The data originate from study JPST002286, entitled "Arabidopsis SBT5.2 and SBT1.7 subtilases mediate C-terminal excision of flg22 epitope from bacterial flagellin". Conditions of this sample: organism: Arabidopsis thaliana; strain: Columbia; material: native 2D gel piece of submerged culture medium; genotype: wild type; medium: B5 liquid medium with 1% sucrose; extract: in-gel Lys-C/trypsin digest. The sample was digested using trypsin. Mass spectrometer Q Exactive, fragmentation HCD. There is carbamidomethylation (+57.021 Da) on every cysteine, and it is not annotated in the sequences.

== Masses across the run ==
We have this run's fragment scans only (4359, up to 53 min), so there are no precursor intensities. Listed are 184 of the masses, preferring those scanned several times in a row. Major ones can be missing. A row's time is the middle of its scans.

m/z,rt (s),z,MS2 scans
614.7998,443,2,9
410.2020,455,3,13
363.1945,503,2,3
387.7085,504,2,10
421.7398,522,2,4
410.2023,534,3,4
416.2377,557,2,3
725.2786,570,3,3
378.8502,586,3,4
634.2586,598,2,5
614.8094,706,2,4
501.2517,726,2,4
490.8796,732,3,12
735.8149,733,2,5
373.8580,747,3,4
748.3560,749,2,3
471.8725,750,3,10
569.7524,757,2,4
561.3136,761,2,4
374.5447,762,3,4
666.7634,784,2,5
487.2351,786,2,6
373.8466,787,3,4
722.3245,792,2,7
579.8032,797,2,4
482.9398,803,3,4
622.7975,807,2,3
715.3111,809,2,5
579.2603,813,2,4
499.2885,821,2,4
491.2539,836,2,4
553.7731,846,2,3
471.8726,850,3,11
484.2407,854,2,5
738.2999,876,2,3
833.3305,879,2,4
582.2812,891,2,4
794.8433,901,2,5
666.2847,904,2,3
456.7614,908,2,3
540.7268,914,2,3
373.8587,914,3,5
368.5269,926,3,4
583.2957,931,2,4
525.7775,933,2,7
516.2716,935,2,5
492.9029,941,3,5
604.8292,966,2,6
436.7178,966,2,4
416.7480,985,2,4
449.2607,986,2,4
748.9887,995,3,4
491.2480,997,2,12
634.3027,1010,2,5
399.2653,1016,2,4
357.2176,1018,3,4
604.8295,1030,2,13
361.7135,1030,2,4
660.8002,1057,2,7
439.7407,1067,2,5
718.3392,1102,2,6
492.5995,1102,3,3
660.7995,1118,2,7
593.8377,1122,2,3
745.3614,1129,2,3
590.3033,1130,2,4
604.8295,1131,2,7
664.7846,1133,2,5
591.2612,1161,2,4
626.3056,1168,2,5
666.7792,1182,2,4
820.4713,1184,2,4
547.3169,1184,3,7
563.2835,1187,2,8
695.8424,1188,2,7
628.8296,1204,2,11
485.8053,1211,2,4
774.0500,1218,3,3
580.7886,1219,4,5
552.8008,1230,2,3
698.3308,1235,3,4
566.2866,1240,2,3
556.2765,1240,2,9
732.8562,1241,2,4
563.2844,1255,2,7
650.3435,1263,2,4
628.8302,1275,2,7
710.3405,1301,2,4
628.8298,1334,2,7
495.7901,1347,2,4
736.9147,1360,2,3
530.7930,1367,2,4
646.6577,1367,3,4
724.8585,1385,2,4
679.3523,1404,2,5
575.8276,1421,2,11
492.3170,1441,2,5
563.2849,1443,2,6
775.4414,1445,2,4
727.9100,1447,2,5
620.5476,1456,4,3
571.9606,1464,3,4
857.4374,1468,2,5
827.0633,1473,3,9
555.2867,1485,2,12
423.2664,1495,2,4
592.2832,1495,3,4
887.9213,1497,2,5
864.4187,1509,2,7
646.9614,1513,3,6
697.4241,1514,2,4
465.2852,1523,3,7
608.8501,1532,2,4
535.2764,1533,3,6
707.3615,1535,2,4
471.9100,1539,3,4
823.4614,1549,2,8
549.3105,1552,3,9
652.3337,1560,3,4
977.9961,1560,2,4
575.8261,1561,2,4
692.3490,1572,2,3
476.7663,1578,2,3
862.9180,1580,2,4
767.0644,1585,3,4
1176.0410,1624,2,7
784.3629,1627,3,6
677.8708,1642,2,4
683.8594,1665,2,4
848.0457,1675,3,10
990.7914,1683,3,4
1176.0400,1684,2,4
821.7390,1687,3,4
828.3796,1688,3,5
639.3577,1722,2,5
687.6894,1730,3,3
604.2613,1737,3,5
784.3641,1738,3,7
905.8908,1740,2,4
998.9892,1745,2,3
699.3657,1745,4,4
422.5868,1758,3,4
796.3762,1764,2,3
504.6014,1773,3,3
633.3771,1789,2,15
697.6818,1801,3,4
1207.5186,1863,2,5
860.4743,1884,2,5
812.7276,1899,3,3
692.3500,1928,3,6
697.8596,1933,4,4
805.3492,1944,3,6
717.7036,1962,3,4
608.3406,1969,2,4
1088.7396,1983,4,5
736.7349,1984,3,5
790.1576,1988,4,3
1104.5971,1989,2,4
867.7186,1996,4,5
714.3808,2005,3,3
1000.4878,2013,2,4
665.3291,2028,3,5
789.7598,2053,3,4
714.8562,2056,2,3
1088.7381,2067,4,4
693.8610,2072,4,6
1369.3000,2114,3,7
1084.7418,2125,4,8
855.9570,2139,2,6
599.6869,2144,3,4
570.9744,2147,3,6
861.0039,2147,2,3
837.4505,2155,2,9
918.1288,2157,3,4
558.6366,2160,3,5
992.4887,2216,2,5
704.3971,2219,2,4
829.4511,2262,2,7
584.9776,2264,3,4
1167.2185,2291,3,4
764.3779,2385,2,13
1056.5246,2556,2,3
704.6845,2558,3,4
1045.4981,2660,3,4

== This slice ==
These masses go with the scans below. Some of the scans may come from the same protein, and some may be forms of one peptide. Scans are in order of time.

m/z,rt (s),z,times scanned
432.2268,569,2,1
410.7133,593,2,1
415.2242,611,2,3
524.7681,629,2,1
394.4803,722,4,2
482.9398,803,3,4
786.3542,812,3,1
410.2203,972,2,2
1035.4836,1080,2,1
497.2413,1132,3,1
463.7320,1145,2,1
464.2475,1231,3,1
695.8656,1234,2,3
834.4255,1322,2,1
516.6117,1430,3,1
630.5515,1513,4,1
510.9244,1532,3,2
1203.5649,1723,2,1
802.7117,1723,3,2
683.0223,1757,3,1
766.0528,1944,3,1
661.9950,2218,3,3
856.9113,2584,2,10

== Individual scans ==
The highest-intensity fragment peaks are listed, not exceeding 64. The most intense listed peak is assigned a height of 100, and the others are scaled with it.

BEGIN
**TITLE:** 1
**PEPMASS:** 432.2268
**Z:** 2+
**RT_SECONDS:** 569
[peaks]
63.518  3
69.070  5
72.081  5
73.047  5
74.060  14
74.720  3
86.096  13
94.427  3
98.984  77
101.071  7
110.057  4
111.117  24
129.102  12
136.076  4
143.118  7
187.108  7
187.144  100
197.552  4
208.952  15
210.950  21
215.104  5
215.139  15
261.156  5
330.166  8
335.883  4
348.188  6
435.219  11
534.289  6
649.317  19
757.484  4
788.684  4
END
Peak assignments:
- y2, 261.156
- y3, 348.188
- y4, 435.219
- y5, 534.289
- y6, 649.317
- b2, 215.139
- b3, 330.166
- y1-H2O, 129.102
- a1, 74.060
- a2, 187.144
- int. VS, 187.108
- int. DV, 215.104
- Imm-V, 72.081
- Imm-L/I, 86.096
Top hit: TLDVSSNK
How sure: firm
Could also be: n/a
Protein: Receptor protein kinase TMK1 (TMK1, P43298, Arabidopsis thaliana)

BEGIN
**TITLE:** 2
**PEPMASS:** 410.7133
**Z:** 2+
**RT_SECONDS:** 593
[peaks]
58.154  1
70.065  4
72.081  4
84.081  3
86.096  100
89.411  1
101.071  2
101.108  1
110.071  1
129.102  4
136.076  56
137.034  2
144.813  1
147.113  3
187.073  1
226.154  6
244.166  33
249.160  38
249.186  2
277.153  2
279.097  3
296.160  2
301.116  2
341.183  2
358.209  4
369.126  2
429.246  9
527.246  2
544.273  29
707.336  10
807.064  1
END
Peak assignments:
- y1, 147.113
- y2, 244.166
- y3, 358.209
- y4, 429.246
- y5, 544.273
- y6, 707.336
- b2, 277.153
- y1-H2O, 129.102
- y2-H2O, 226.154
- y3-NH3, 341.183
- y5-NH3, 527.246
- a2, 249.160
- int. DA, 187.073
- int. YD, 279.097
- int. DAN, 301.116
- Imm-P, 70.065
- Imm-K-NH3, 84.081
- Imm-L/I, 86.096
- Imm-K, 101.108
- Imm-Y, 136.076
Top hit: LYDANPK
How sure: firm
Could also be: n/a
Protein: glucan endo-1,3-beta-D-glucosidase (At3g07320, A0A654F4Y2, Arabidopsis thaliana)

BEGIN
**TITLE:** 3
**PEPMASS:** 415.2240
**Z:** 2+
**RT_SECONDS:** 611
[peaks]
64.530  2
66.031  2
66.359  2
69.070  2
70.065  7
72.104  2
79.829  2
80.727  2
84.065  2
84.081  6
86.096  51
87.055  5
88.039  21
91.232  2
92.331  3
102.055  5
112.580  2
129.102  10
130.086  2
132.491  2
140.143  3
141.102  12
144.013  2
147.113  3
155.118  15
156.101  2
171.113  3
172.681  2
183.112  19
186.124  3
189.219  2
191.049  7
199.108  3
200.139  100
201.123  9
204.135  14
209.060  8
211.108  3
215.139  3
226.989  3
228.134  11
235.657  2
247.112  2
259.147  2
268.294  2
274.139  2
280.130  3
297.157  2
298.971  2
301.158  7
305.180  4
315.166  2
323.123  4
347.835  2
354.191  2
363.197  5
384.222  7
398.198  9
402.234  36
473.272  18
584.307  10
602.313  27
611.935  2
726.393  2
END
Peak assignments:
- y1, 147.113
- y2, 204.135
- y3, 305.180
- y4, 402.234
- y5, 473.272
- y6, 602.313
- b2, 228.134
- y1-H2O, 129.102
- y1-NH3, 130.086
- y2-H2O, 186.124
- y4-H2O, 384.222
- y6-H2O, 584.307
- b2-NH3, 211.108
- a1, 87.055
- a2, 200.139
- int. PT-CO, 171.113
- int. PT, 199.108
- Imm-P, 70.065
- Imm-K-NH3, 84.081
- Imm-L/I, 86.096
- Imm-E, 102.055
Top hit: NIEAPTGK
How sure: firm
Could also be: n/a
Protein: Probable cysteine protease RD21B (RD21B, Q9FMH8, Arabidopsis thaliana)

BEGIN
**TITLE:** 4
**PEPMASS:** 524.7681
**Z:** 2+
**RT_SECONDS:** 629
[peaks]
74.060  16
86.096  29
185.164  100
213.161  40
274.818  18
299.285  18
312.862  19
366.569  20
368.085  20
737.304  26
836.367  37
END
Peak assignments:
- y7, 737.304
- y8, 836.367
- b2, 213.161
- a2, 185.164
- Imm-T, 74.060
- Imm-L/I, 86.096
Top hit: VIVGSSTDDR
How sure: tentative
Could also be: n/a
Protein: Beta-fructofuranosidase, insoluble isoenzyme CWINV3 (CWINV3, Q67XZ3, Arabidopsis thaliana), if the peptide is right

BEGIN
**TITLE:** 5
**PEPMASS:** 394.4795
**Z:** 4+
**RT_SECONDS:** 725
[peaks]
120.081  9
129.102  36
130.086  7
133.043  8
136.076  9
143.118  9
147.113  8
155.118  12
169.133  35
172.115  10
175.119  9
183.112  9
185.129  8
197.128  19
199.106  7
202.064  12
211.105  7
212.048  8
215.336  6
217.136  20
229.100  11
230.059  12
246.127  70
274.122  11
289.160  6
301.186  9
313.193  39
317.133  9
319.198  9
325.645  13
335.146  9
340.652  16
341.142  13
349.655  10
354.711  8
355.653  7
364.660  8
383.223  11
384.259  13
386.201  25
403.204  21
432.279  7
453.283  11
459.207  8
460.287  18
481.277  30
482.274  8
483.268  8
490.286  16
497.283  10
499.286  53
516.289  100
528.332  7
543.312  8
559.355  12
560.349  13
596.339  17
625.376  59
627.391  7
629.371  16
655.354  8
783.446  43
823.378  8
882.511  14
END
Peak assignments:
- y1, 147.113
- y3, 301.186
- y6, 625.376
- y6^2+, 313.193
- y8, 783.446
- y9, 882.511
- y10^2+, 490.286
- b4, 384.259
- b5, 499.286
- b6, 596.339
- y1-H2O, 129.102
- y1-NH3, 130.086
- y7-H2O^2+, 354.711
- y8-H2O^2+, 383.223
- b5-H2O, 481.277
Top hit: KLAADPPVGTPARPGK
How sure: firm
Could also be: n/a
Protein: glucan endo-1,3-beta-D-glucosidase (At3g07320, A0A654F4Y2, Arabidopsis thaliana)

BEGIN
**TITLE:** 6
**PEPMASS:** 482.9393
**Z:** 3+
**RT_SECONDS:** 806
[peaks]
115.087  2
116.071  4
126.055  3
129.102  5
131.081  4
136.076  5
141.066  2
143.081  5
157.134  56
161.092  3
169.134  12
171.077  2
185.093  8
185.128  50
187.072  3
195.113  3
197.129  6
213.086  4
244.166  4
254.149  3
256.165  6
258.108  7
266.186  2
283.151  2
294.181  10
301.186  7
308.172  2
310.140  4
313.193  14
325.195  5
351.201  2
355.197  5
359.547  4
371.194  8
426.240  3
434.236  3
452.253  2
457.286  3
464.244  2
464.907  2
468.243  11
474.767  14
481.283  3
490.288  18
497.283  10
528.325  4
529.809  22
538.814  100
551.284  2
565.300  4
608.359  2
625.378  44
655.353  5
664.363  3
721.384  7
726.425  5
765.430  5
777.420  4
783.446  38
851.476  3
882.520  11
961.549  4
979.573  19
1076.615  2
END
Against scan 5, the neutral mass is about 128.09 Da lighter. Recurring here: that scan's y3, y6, y6^2+, y8, y9 and y10^2+. Moved by the same mass: that scan's b4 to 256.165 (b3 here), b5 to 371.194 (b4 here), b6 to 468.243 (b5 here).
Peak assignments:
- y3, 301.186
- y4, 457.286
- y5, 528.325
- y6, 625.378
- y6^2+, 313.193
- y7, 726.425
- y8, 783.446
- y9, 882.520
- y10, 979.573
- y10^2+, 490.288
- y11, 1076.615
- y11^2+, 538.814
- b2, 185.128
- b3, 256.165
- b4, 371.194
- b5, 468.243
- b6, 565.300
- b7, 664.363
- b8, 721.384
- y1-H2O, 129.102
- y6-NH3, 608.359
- y7-NH3^2+, 355.197
- y8-H2O, 765.430
- y10-H2O, 961.549
- y10-H2O^2+, 481.283
- y11-H2O^2+, 529.809
- a2, 157.134
- int. AA-CO, 115.087
- int. AA, 143.081
- int. PV-CO, 169.134
- int. DP-CO, 185.093
- int. AD, 187.072
- int. PP, 195.113
- int. PV, 197.129
- int. DP, 213.086
- int. PVG, 254.149
- int. AAD, 258.108
- int. PPV, 294.181
- int. DPP, 310.140
- int. PAR, 325.195
- int. PPVG, 351.201
- int. PPVGT, 452.253
Top hit: LAADPPVGTPARPGK
How sure: firm
Could also be: n/a
Protein: glucan endo-1,3-beta-D-glucosidase (At3g07320, A0A654F4Y2, Arabidopsis thaliana)

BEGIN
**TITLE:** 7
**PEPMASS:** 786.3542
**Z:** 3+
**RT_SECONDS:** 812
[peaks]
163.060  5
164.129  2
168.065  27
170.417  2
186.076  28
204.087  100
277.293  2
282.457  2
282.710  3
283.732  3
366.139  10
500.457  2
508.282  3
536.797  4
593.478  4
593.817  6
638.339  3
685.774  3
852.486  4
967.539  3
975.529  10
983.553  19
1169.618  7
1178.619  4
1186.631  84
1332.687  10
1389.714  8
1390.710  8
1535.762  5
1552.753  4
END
Peak assignments: nothing assigned
Top hit: no confident match

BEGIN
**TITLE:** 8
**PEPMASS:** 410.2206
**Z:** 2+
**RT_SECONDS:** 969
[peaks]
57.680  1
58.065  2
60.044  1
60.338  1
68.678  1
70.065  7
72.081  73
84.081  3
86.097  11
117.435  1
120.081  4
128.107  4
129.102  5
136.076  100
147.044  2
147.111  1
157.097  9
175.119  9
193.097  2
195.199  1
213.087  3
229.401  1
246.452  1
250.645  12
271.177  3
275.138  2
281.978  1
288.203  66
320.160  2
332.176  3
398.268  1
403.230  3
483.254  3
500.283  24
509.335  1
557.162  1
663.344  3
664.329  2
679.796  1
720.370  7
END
Peak assignments:
- y1, 175.119
- y2, 288.203
- y3, 403.230
- y4, 500.283
- y4^2+, 250.645
- y5, 663.344
- y5^2+, 332.176
- y6, 720.370
- b2, 157.097
- b3, 320.160
- y2-NH3, 271.177
- y4-NH3, 483.254
- a2, 129.102
- int. PD, 213.087
- Imm-P, 70.065
- Imm-V, 72.081
- Imm-L/I, 86.097
- Imm-Y, 136.076
Top hit: VGYPDIR
How sure: firm
Could also be: n/a
Protein: glucan endo-1,3-beta-D-glucosidase (At3g07320, A0A654F4Y2, Arabidopsis thaliana)

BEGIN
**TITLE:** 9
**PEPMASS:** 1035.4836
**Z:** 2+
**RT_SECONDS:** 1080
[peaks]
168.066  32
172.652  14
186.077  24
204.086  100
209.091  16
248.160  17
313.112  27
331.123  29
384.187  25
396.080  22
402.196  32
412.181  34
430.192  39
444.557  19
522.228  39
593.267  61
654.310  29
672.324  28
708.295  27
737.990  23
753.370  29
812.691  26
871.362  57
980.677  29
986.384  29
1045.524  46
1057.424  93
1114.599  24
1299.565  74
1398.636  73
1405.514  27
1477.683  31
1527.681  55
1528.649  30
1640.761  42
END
Peak assignments:
- y2, 248.160
- y4, 522.228
- y5, 593.267
- y6, 708.295
- y7, 871.362
- y8, 986.384
- y9, 1057.424
- y11, 1299.565
- y12, 1398.636
- y13, 1527.681
- y14, 1640.761
- b4, 331.123
- b5, 430.192
- b7, 672.324
- b14, 1477.683
- b4-H2O, 313.112
- b5-H2O, 412.181
- b7-H2O, 654.310
- b8-H2O, 753.370
- a5, 402.196
Top hit: GADSVLEVNKADYDACNTK
How sure: good
Could also be: n/a
Protein: Early nodulin-like protein 2 (ENODL2, Q9T076, Arabidopsis thaliana)

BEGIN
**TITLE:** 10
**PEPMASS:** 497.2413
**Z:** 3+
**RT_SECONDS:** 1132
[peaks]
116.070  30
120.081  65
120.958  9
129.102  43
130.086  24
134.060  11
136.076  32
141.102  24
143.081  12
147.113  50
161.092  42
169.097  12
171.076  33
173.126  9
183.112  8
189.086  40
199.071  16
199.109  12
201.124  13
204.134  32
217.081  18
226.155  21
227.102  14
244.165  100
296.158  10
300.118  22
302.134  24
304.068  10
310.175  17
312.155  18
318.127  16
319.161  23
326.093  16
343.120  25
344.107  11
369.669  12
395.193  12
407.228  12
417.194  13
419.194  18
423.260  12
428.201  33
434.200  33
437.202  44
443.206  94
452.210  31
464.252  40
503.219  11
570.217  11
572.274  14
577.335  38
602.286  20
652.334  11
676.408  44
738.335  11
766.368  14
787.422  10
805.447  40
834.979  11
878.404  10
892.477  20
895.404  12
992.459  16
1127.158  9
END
Peak assignments:
- y1, 147.113
- y2, 310.175
- y3, 423.260
- y5, 652.334
- y6, 766.368
- y7, 895.404
- y8, 992.459
- b2, 217.081
- y1-H2O, 129.102
- y1-NH3, 130.086
- y7-NH3, 878.404
- y10-NH3^2+, 572.274
- b2-H2O, 199.071
- b3-H2O, 312.155
- a2, 189.086
- Imm-Y, 136.076
Top hit: ESLPAPENNDLYK
How sure: good
Could also be: n/a
Protein: glucan endo-1,3-beta-D-glucosidase (At3g07320, A0A654F4Y2, Arabidopsis thaliana)
Looks chimeric with: TSEVIGYPK/2 at m/z 497.27, with y2 244.165, b3 318.127, y3 407.228, b4 417.194, y4 464.252, y5 577.335, y7 805.447, y8 892.477

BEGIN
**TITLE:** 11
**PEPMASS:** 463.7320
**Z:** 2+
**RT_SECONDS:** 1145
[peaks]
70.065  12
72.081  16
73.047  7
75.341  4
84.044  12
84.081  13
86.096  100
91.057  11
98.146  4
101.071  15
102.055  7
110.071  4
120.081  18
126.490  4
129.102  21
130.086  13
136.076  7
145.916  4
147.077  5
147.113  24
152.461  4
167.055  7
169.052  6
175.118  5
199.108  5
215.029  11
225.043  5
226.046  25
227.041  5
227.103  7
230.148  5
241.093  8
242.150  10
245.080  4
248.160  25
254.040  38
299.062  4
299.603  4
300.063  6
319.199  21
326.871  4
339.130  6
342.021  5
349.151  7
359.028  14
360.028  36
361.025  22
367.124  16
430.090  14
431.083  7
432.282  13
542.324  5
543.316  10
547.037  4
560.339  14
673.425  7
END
Peak assignments: nothing assigned
Top hit: unassigned

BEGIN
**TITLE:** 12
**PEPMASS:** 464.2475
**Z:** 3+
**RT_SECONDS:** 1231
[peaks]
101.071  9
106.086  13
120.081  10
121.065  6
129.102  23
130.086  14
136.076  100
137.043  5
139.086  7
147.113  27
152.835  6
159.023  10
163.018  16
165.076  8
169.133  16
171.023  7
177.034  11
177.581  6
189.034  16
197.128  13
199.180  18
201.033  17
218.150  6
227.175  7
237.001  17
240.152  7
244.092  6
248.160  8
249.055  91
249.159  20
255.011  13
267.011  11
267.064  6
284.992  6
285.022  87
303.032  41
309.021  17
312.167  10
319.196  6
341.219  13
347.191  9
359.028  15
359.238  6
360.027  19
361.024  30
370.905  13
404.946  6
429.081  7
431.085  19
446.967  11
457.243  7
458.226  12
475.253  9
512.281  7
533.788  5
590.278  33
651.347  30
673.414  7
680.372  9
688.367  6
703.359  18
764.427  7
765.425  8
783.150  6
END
Peak assignments:
- y1, 147.113
- y2, 218.150
- y3, 347.191
- y4, 475.253
- y5, 590.278
- y6, 703.359
- b2, 227.175
- b3, 341.219
- b6, 688.367
- y1-H2O, 129.102
- y1-NH3, 130.086
- y4-H2O, 457.243
- y4-NH3, 458.226
- a2, 199.180
- Imm-Q, 101.071
- Imm-Y, 136.076
Top hit: ILNPSYLDQEAK
How sure: firm
Could also be: n/a
Protein: Heparanase-like protein 3 (At5g34940, Q9FZP1, Arabidopsis thaliana)

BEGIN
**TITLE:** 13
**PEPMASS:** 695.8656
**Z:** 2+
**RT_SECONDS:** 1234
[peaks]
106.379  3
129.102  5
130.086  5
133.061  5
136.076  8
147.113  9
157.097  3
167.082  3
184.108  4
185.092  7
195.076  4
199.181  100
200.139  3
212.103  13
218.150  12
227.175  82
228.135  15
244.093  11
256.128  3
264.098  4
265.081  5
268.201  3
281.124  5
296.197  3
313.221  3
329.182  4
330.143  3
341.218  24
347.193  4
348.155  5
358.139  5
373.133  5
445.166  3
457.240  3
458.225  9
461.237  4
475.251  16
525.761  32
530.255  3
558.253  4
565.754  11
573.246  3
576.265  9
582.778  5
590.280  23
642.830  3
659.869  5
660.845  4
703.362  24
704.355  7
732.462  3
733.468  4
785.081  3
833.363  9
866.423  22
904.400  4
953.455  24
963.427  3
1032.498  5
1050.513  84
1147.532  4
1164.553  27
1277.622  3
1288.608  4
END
The same neutral mass as scan 12, in a different charge state and at about the same time. The peaks in common include scan 12's b2, b3, y1, y2, y3, y4, y5 and y6.
Peak assignments:
- y1, 147.113
- y2, 218.150
- y3, 347.193
- y4, 475.251
- y5, 590.280
- y6, 703.362
- y7, 866.423
- y8, 953.455
- y9, 1050.513
- y9^2+, 525.761
- y10, 1164.553
- y10^2+, 582.778
- y11, 1277.622
- b2, 227.175
- b3, 341.218
- y1-H2O, 129.102
- y1-NH3, 130.086
- y2-H2O, 200.139
- y3-H2O, 329.182
- y4-H2O, 457.240
- y4-NH3, 458.225
- y5-NH3, 573.246
- y9-H2O, 1032.498
- y10-NH3, 1147.532
- a2, 199.181
- a3, 313.221
- int. PS-CO, 157.097
- int. PS-H2O, 167.082
- int. NP-CO, 184.108
- int. PS, 185.092
- int. NP, 212.103
- int. LN, 228.135
- int. DQ, 244.093
- int. PSY-H2O, 330.143
- int. PSY, 348.155
- int. DQE, 373.133
- int. PSYL, 461.237
- int. PSYLD, 576.265
- Imm-Y, 136.076
Top hit: ILNPSYLDQEAK
How sure: firm
Could also be: n/a
Protein: Heparanase-like protein 3 (At5g34940, Q9FZP1, Arabidopsis thaliana)

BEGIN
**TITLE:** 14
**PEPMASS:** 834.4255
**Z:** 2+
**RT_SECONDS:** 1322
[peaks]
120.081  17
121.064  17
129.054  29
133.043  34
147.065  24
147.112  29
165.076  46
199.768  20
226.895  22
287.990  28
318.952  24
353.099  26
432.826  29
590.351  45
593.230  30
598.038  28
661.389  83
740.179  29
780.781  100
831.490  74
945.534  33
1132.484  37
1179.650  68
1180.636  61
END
Peak assignments:
- y1, 147.112
- y5, 590.351
- y6, 661.389
- y8, 831.490
- y9, 945.534
- y11, 1179.650
- Imm-F, 120.081
- Imm-C(cam), 133.043
Top hit: IGGTCSFNGLATQTIK
How sure: good
Could also be: n/a
Protein: glucan endo-1,3-beta-D-glucosidase (At3g07320, A0A654F4Y2, Arabidopsis thaliana)

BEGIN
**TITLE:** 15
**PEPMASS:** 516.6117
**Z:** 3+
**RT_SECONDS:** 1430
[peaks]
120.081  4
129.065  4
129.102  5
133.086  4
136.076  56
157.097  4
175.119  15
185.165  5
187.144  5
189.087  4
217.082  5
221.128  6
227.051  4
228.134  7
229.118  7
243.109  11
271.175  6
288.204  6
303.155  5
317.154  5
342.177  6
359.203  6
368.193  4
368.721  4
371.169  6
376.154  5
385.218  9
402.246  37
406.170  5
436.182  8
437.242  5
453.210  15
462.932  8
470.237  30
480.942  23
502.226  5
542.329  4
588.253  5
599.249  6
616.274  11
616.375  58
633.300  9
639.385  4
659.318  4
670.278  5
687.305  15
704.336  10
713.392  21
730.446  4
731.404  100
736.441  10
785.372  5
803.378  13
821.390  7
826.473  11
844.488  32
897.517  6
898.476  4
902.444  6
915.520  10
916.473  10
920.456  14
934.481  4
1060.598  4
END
Peak assignments:
- y1, 175.119
- y2, 288.204
- y3, 402.246
- y5, 616.375
- y6, 731.404
- y7, 844.488
- y8, 915.520
- b2, 157.097
- b3, 228.134
- b4, 342.177
- b5, 470.237
- b6, 633.300
- b7, 704.336
- y2-NH3, 271.175
- y3-NH3, 385.218
- y6-H2O, 713.392
- y7-H2O, 826.473
- y8-H2O, 897.517
- b5-NH3, 453.210
- b6-NH3, 616.274
- b7-NH3, 687.305
- a2, 129.102
- int. GA, 129.065
- int. DT-CO, 189.087
- int. DT, 217.082
- int. ID, 229.118
- int. NQ, 243.109
- int. GANQ, 371.169
- int. NQY, 406.170
- Imm-Y, 136.076
Top hit: VGANQYAIDTINLR
How sure: firm
Could also be: n/a
Protein: Heparanase-like protein 3 (At5g34940, Q9FZP1, Arabidopsis thaliana)

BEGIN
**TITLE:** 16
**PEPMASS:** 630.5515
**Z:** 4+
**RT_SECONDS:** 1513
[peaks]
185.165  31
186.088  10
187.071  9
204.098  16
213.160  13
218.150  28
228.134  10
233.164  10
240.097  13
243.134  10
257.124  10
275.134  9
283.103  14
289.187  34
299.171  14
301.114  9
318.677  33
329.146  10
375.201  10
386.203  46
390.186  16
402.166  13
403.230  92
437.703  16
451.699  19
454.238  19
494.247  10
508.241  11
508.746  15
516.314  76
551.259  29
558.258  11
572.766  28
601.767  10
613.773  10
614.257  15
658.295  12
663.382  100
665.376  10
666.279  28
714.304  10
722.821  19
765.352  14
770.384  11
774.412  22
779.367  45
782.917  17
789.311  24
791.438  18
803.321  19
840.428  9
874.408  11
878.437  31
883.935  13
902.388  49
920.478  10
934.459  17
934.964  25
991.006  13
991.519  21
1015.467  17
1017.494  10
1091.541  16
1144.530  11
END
Peak assignments: nothing assigned
Top hit: no confident match

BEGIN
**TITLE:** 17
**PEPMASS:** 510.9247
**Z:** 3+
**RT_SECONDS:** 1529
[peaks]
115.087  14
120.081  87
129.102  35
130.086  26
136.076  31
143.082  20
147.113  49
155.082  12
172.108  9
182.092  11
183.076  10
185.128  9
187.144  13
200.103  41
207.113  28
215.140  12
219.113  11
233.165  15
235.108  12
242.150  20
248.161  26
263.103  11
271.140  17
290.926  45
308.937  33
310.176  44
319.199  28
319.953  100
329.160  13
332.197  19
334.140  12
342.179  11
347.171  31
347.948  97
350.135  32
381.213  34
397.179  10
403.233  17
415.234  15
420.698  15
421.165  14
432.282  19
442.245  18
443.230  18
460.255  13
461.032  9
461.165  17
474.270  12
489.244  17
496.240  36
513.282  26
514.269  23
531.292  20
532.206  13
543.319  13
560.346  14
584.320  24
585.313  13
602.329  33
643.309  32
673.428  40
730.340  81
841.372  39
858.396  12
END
Peak assignments:
- y1, 147.113
- y2, 310.176
- y3, 381.213
- y4, 496.240
- y5, 643.309
- y6, 730.340
- y7, 858.396
- b2, 200.103
- b3, 347.171
- b4, 460.255
- b5, 531.292
- b6, 602.329
- y1-H2O, 129.102
- y1-NH3, 130.086
- y7-NH3, 841.372
- y7-H2O^2+, 420.698
- b2-H2O, 182.092
- b2-NH3, 183.076
- b3-H2O, 329.160
- b4-H2O, 442.245
- b4-NH3, 443.230
- b5-H2O, 513.282
- b5-NH3, 514.269
- b6-H2O, 584.320
- a2, 172.108
- int. AA-CO, 115.087
- int. AA, 143.082
- int. IA, 185.128
- int. SF-CO, 207.113
- int. AF, 219.113
- int. SF, 235.108
- int. FD, 263.103
- int. AAQ, 271.140
- int. AFI, 332.197
- int. FDA, 334.140
- int. AAAQ, 342.179
- int. SFD, 350.135
- int. AFIA, 403.233
- Imm-F, 120.081
- Imm-Y, 136.076
Top hit: QAFIAAAQSFDAYK
How sure: firm
Could also be: n/a
Protein: Endochitinase At2g43620 (At2g43620, O22841, Arabidopsis thaliana)

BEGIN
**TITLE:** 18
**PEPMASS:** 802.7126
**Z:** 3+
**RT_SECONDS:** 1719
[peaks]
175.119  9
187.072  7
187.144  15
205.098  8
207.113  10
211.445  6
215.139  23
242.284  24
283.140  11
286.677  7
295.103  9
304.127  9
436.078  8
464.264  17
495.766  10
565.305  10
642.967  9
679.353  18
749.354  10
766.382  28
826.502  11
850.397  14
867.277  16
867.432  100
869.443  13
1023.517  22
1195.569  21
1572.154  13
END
Peak assignments:
- y1, 175.119
- y4, 464.264
- y5, 565.305
- y6, 679.353
- y7, 766.382
- y8, 867.432
- y10, 1023.517
- y12, 1195.569
- y7-NH3, 749.354
- y8-NH3, 850.397
- b3-H2O, 304.127
- a2, 207.113
- int. FG, 205.098
Top hit: AYSASLDEFGAVGDGVTSNTAAFR
How sure: good
Could also be: n/a
Protein: Polygalacturonase (At4g23500, A0A5S9XVT1, Arabidopsis thaliana)

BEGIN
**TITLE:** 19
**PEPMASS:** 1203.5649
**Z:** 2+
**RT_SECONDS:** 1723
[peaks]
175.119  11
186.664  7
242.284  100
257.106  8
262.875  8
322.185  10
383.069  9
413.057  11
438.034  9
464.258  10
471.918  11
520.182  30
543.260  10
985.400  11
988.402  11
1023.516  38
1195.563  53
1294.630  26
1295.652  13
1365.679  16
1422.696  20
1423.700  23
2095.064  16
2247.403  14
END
Same neutral mass as scan 18, at another charge and at about the same time. Shared peaks include scan 18's y1, y4, y10 and y12.
Peak assignments:
- y1, 175.119
- y2, 322.185
- y4, 464.258
- y10, 1023.516
- y12, 1195.563
- y13, 1294.630
- y14, 1365.679
- y15, 1422.696
- y15 M+1, 1423.700
Top hit: AYSASLDEFGAVGDGVTSNTAAFR
How sure: good
Could also be: n/a
Protein: Polygalacturonase (At4g23500, A0A5S9XVT1, Arabidopsis thaliana)

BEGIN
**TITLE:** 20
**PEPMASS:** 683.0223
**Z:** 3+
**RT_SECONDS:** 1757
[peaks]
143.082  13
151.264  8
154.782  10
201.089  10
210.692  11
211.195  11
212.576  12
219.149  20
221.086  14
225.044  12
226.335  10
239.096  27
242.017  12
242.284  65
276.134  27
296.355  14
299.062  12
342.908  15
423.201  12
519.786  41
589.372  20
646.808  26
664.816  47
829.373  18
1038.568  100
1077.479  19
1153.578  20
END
Peak assignments:
- y5, 589.372
- y9, 1038.568
- y9^2+, 519.786
- y10, 1153.578
- int. FGA, 276.134
- int. FGAF, 423.201
Top hit: STFGAFVAIDPSHQTISLR
How sure: tentative
Could also be: n/a
Protein: Beta-fructofuranosidase, insoluble isoenzyme CWINV3 (CWINV3, Q67XZ3, Arabidopsis thaliana), if the peptide is right

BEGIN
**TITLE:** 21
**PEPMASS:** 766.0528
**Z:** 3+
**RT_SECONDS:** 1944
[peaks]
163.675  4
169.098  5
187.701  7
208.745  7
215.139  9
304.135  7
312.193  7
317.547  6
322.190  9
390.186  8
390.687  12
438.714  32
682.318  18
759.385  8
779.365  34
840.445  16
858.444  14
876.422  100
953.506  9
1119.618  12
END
Peak assignments:
- y2, 322.190
- y6, 682.318
- y7, 779.365
- y7^2+, 390.186
- y8, 876.422
- y8^2+, 438.714
- b8, 759.385
- b9, 858.444
- b9-H2O, 840.445
- int. TL, 215.139
Top hit: VGTTLATDVLQSSFPPSSGEFR
How sure: good
Could also be: n/a
Protein: glucan endo-1,3-beta-D-glucosidase (At3g07320, A0A654F4Y2, Arabidopsis thaliana)

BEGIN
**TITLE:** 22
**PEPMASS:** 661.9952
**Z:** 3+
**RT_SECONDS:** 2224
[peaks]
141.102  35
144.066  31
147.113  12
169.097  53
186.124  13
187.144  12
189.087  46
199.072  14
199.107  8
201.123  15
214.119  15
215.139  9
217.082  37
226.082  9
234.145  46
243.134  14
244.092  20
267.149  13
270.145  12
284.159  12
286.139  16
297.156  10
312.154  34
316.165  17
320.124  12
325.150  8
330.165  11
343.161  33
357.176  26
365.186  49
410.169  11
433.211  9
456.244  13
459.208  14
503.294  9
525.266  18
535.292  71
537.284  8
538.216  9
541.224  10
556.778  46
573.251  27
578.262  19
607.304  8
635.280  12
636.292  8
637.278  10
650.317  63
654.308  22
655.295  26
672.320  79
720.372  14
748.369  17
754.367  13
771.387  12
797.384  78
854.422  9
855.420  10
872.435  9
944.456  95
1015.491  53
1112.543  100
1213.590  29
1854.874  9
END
Peak assignments:
- y1, 147.113
- y2, 234.145
- y3, 365.186
- y5, 535.292
- y6, 650.317
- y7, 797.384
- y8, 944.456
- y9, 1015.491
- y10, 1112.543
- y10^2+, 556.778
- y11, 1213.590
- y11^2+, 607.304
- b2, 217.082
- b3, 330.165
- b4, 459.208
- b5, 573.251
- b6, 672.320
- b7, 771.387
- b8, 872.435
- b2-H2O, 199.072
- b3-H2O, 312.154
- b6-H2O, 654.308
- b6-NH3, 655.295
- b7-NH3, 754.367
- b8-H2O, 854.422
- a2, 189.087
- int. PA-CO, 141.102
- int. PA, 169.097
- int. NV-CO, 186.124
- int. TI-CO, 187.144
- int. TP, 199.107
- int. VT, 201.123
- int. NV, 214.119
- int. TI, 215.139
- int. EN-H2O, 226.082
- int. IE, 243.134
- int. EN, 244.092
- int. TPA, 270.145
- int. DGI, 286.139
- int. PAF, 316.165
- int. FDG, 320.124
- int. ENV-H2O, 325.150
- int. ENV, 343.161
- int. IEN, 357.176
- int. FFD, 410.169
- int. FDGI, 433.211
- int. IENV, 456.244
- int. PAFFD, 578.262
- int. PAFFDG, 635.280
- b8-H2O M+1, 855.420
Top hit: DTIENVVTPAFFDGIMSK
How sure: firm
Could also be: n/a
Protein: Endochitinase At2g43620 (At2g43620, O22841, Arabidopsis thaliana)

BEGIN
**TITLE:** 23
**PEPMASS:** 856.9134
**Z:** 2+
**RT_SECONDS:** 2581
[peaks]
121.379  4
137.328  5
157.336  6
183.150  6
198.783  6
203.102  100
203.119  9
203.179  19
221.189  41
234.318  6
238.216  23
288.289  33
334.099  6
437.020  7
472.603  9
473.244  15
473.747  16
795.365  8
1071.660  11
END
Peak assignments: nothing assigned
Top hit: no confident match

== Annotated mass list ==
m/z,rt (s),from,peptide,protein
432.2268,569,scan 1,TLDVSSNK,TMK1
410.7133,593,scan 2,LYDANPK,"glucan endo-1,3-beta-D-glucosidase (A0A654F4Y2)"
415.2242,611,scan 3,NIEAPTGK,RD21B
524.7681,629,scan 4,VIVGSSTDDR (uncertain),"CWINV3, if the peptide is right"
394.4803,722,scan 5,KLAADPPVGTPARPGK,"glucan endo-1,3-beta-D-glucosidase (A0A654F4Y2)"
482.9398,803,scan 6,LAADPPVGTPARPGK,"glucan endo-1,3-beta-D-glucosidase (A0A654F4Y2)"
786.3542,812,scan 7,unknown,-
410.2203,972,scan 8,VGYPDIR,"glucan endo-1,3-beta-D-glucosidase (A0A654F4Y2)"
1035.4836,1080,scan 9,GADSVLEVNKADYDACNTK,ENODL2
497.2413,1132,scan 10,ESLPAPENNDLYK,"glucan endo-1,3-beta-D-glucosidase (A0A654F4Y2)"
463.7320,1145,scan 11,unknown,-
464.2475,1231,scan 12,ILNPSYLDQEAK,At5g34940
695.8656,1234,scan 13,ILNPSYLDQEAK,At5g34940
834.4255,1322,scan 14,IGGTCSFNGLATQTIK,"glucan endo-1,3-beta-D-glucosidase (A0A654F4Y2)"
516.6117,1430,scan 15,VGANQYAIDTINLR,At5g34940
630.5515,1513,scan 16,unknown,-
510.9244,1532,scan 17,QAFIAAAQSFDAYK,At2g43620
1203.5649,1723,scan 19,AYSASLDEFGAVGDGVTSNTAAFR,Polygalacturonase (A0A5S9XVT1)
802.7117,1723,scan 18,AYSASLDEFGAVGDGVTSNTAAFR,Polygalacturonase (A0A5S9XVT1)
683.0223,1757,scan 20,STFGAFVAIDPSHQTISLR (uncertain),"CWINV3, if the peptide is right"
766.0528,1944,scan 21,VGTTLATDVLQSSFPPSSGEFR,"glucan endo-1,3-beta-D-glucosidase (A0A654F4Y2)"
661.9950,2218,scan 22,DTIENVVTPAFFDGIMSK,At2g43620
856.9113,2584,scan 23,unknown,-

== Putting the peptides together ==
- Scans 2, 5, 6, 8, 10, 14 and 21: 7 peptides of glucan endo-1,3-beta-D-glucosidase (At3g07320, A0A654F4Y2, Arabidopsis thaliana). These scans cover residues 56-62, 152-173, 253-259, 293-308, 355-367 and 431-446 of its 460 residues.
- Scans 12, 13 and 15: 2 peptides of Heparanase-like protein 3 (At5g34940, Q9FZP1, Arabidopsis thaliana). These scans cover residues 212-225 and 286-297 of its 536 residues.
- Scans 17 and 22: 2 peptides of Endochitinase At2g43620 (At2g43620, O22841, Arabidopsis thaliana). These scans cover residues 88-105 and 119-132 of its 283 residues.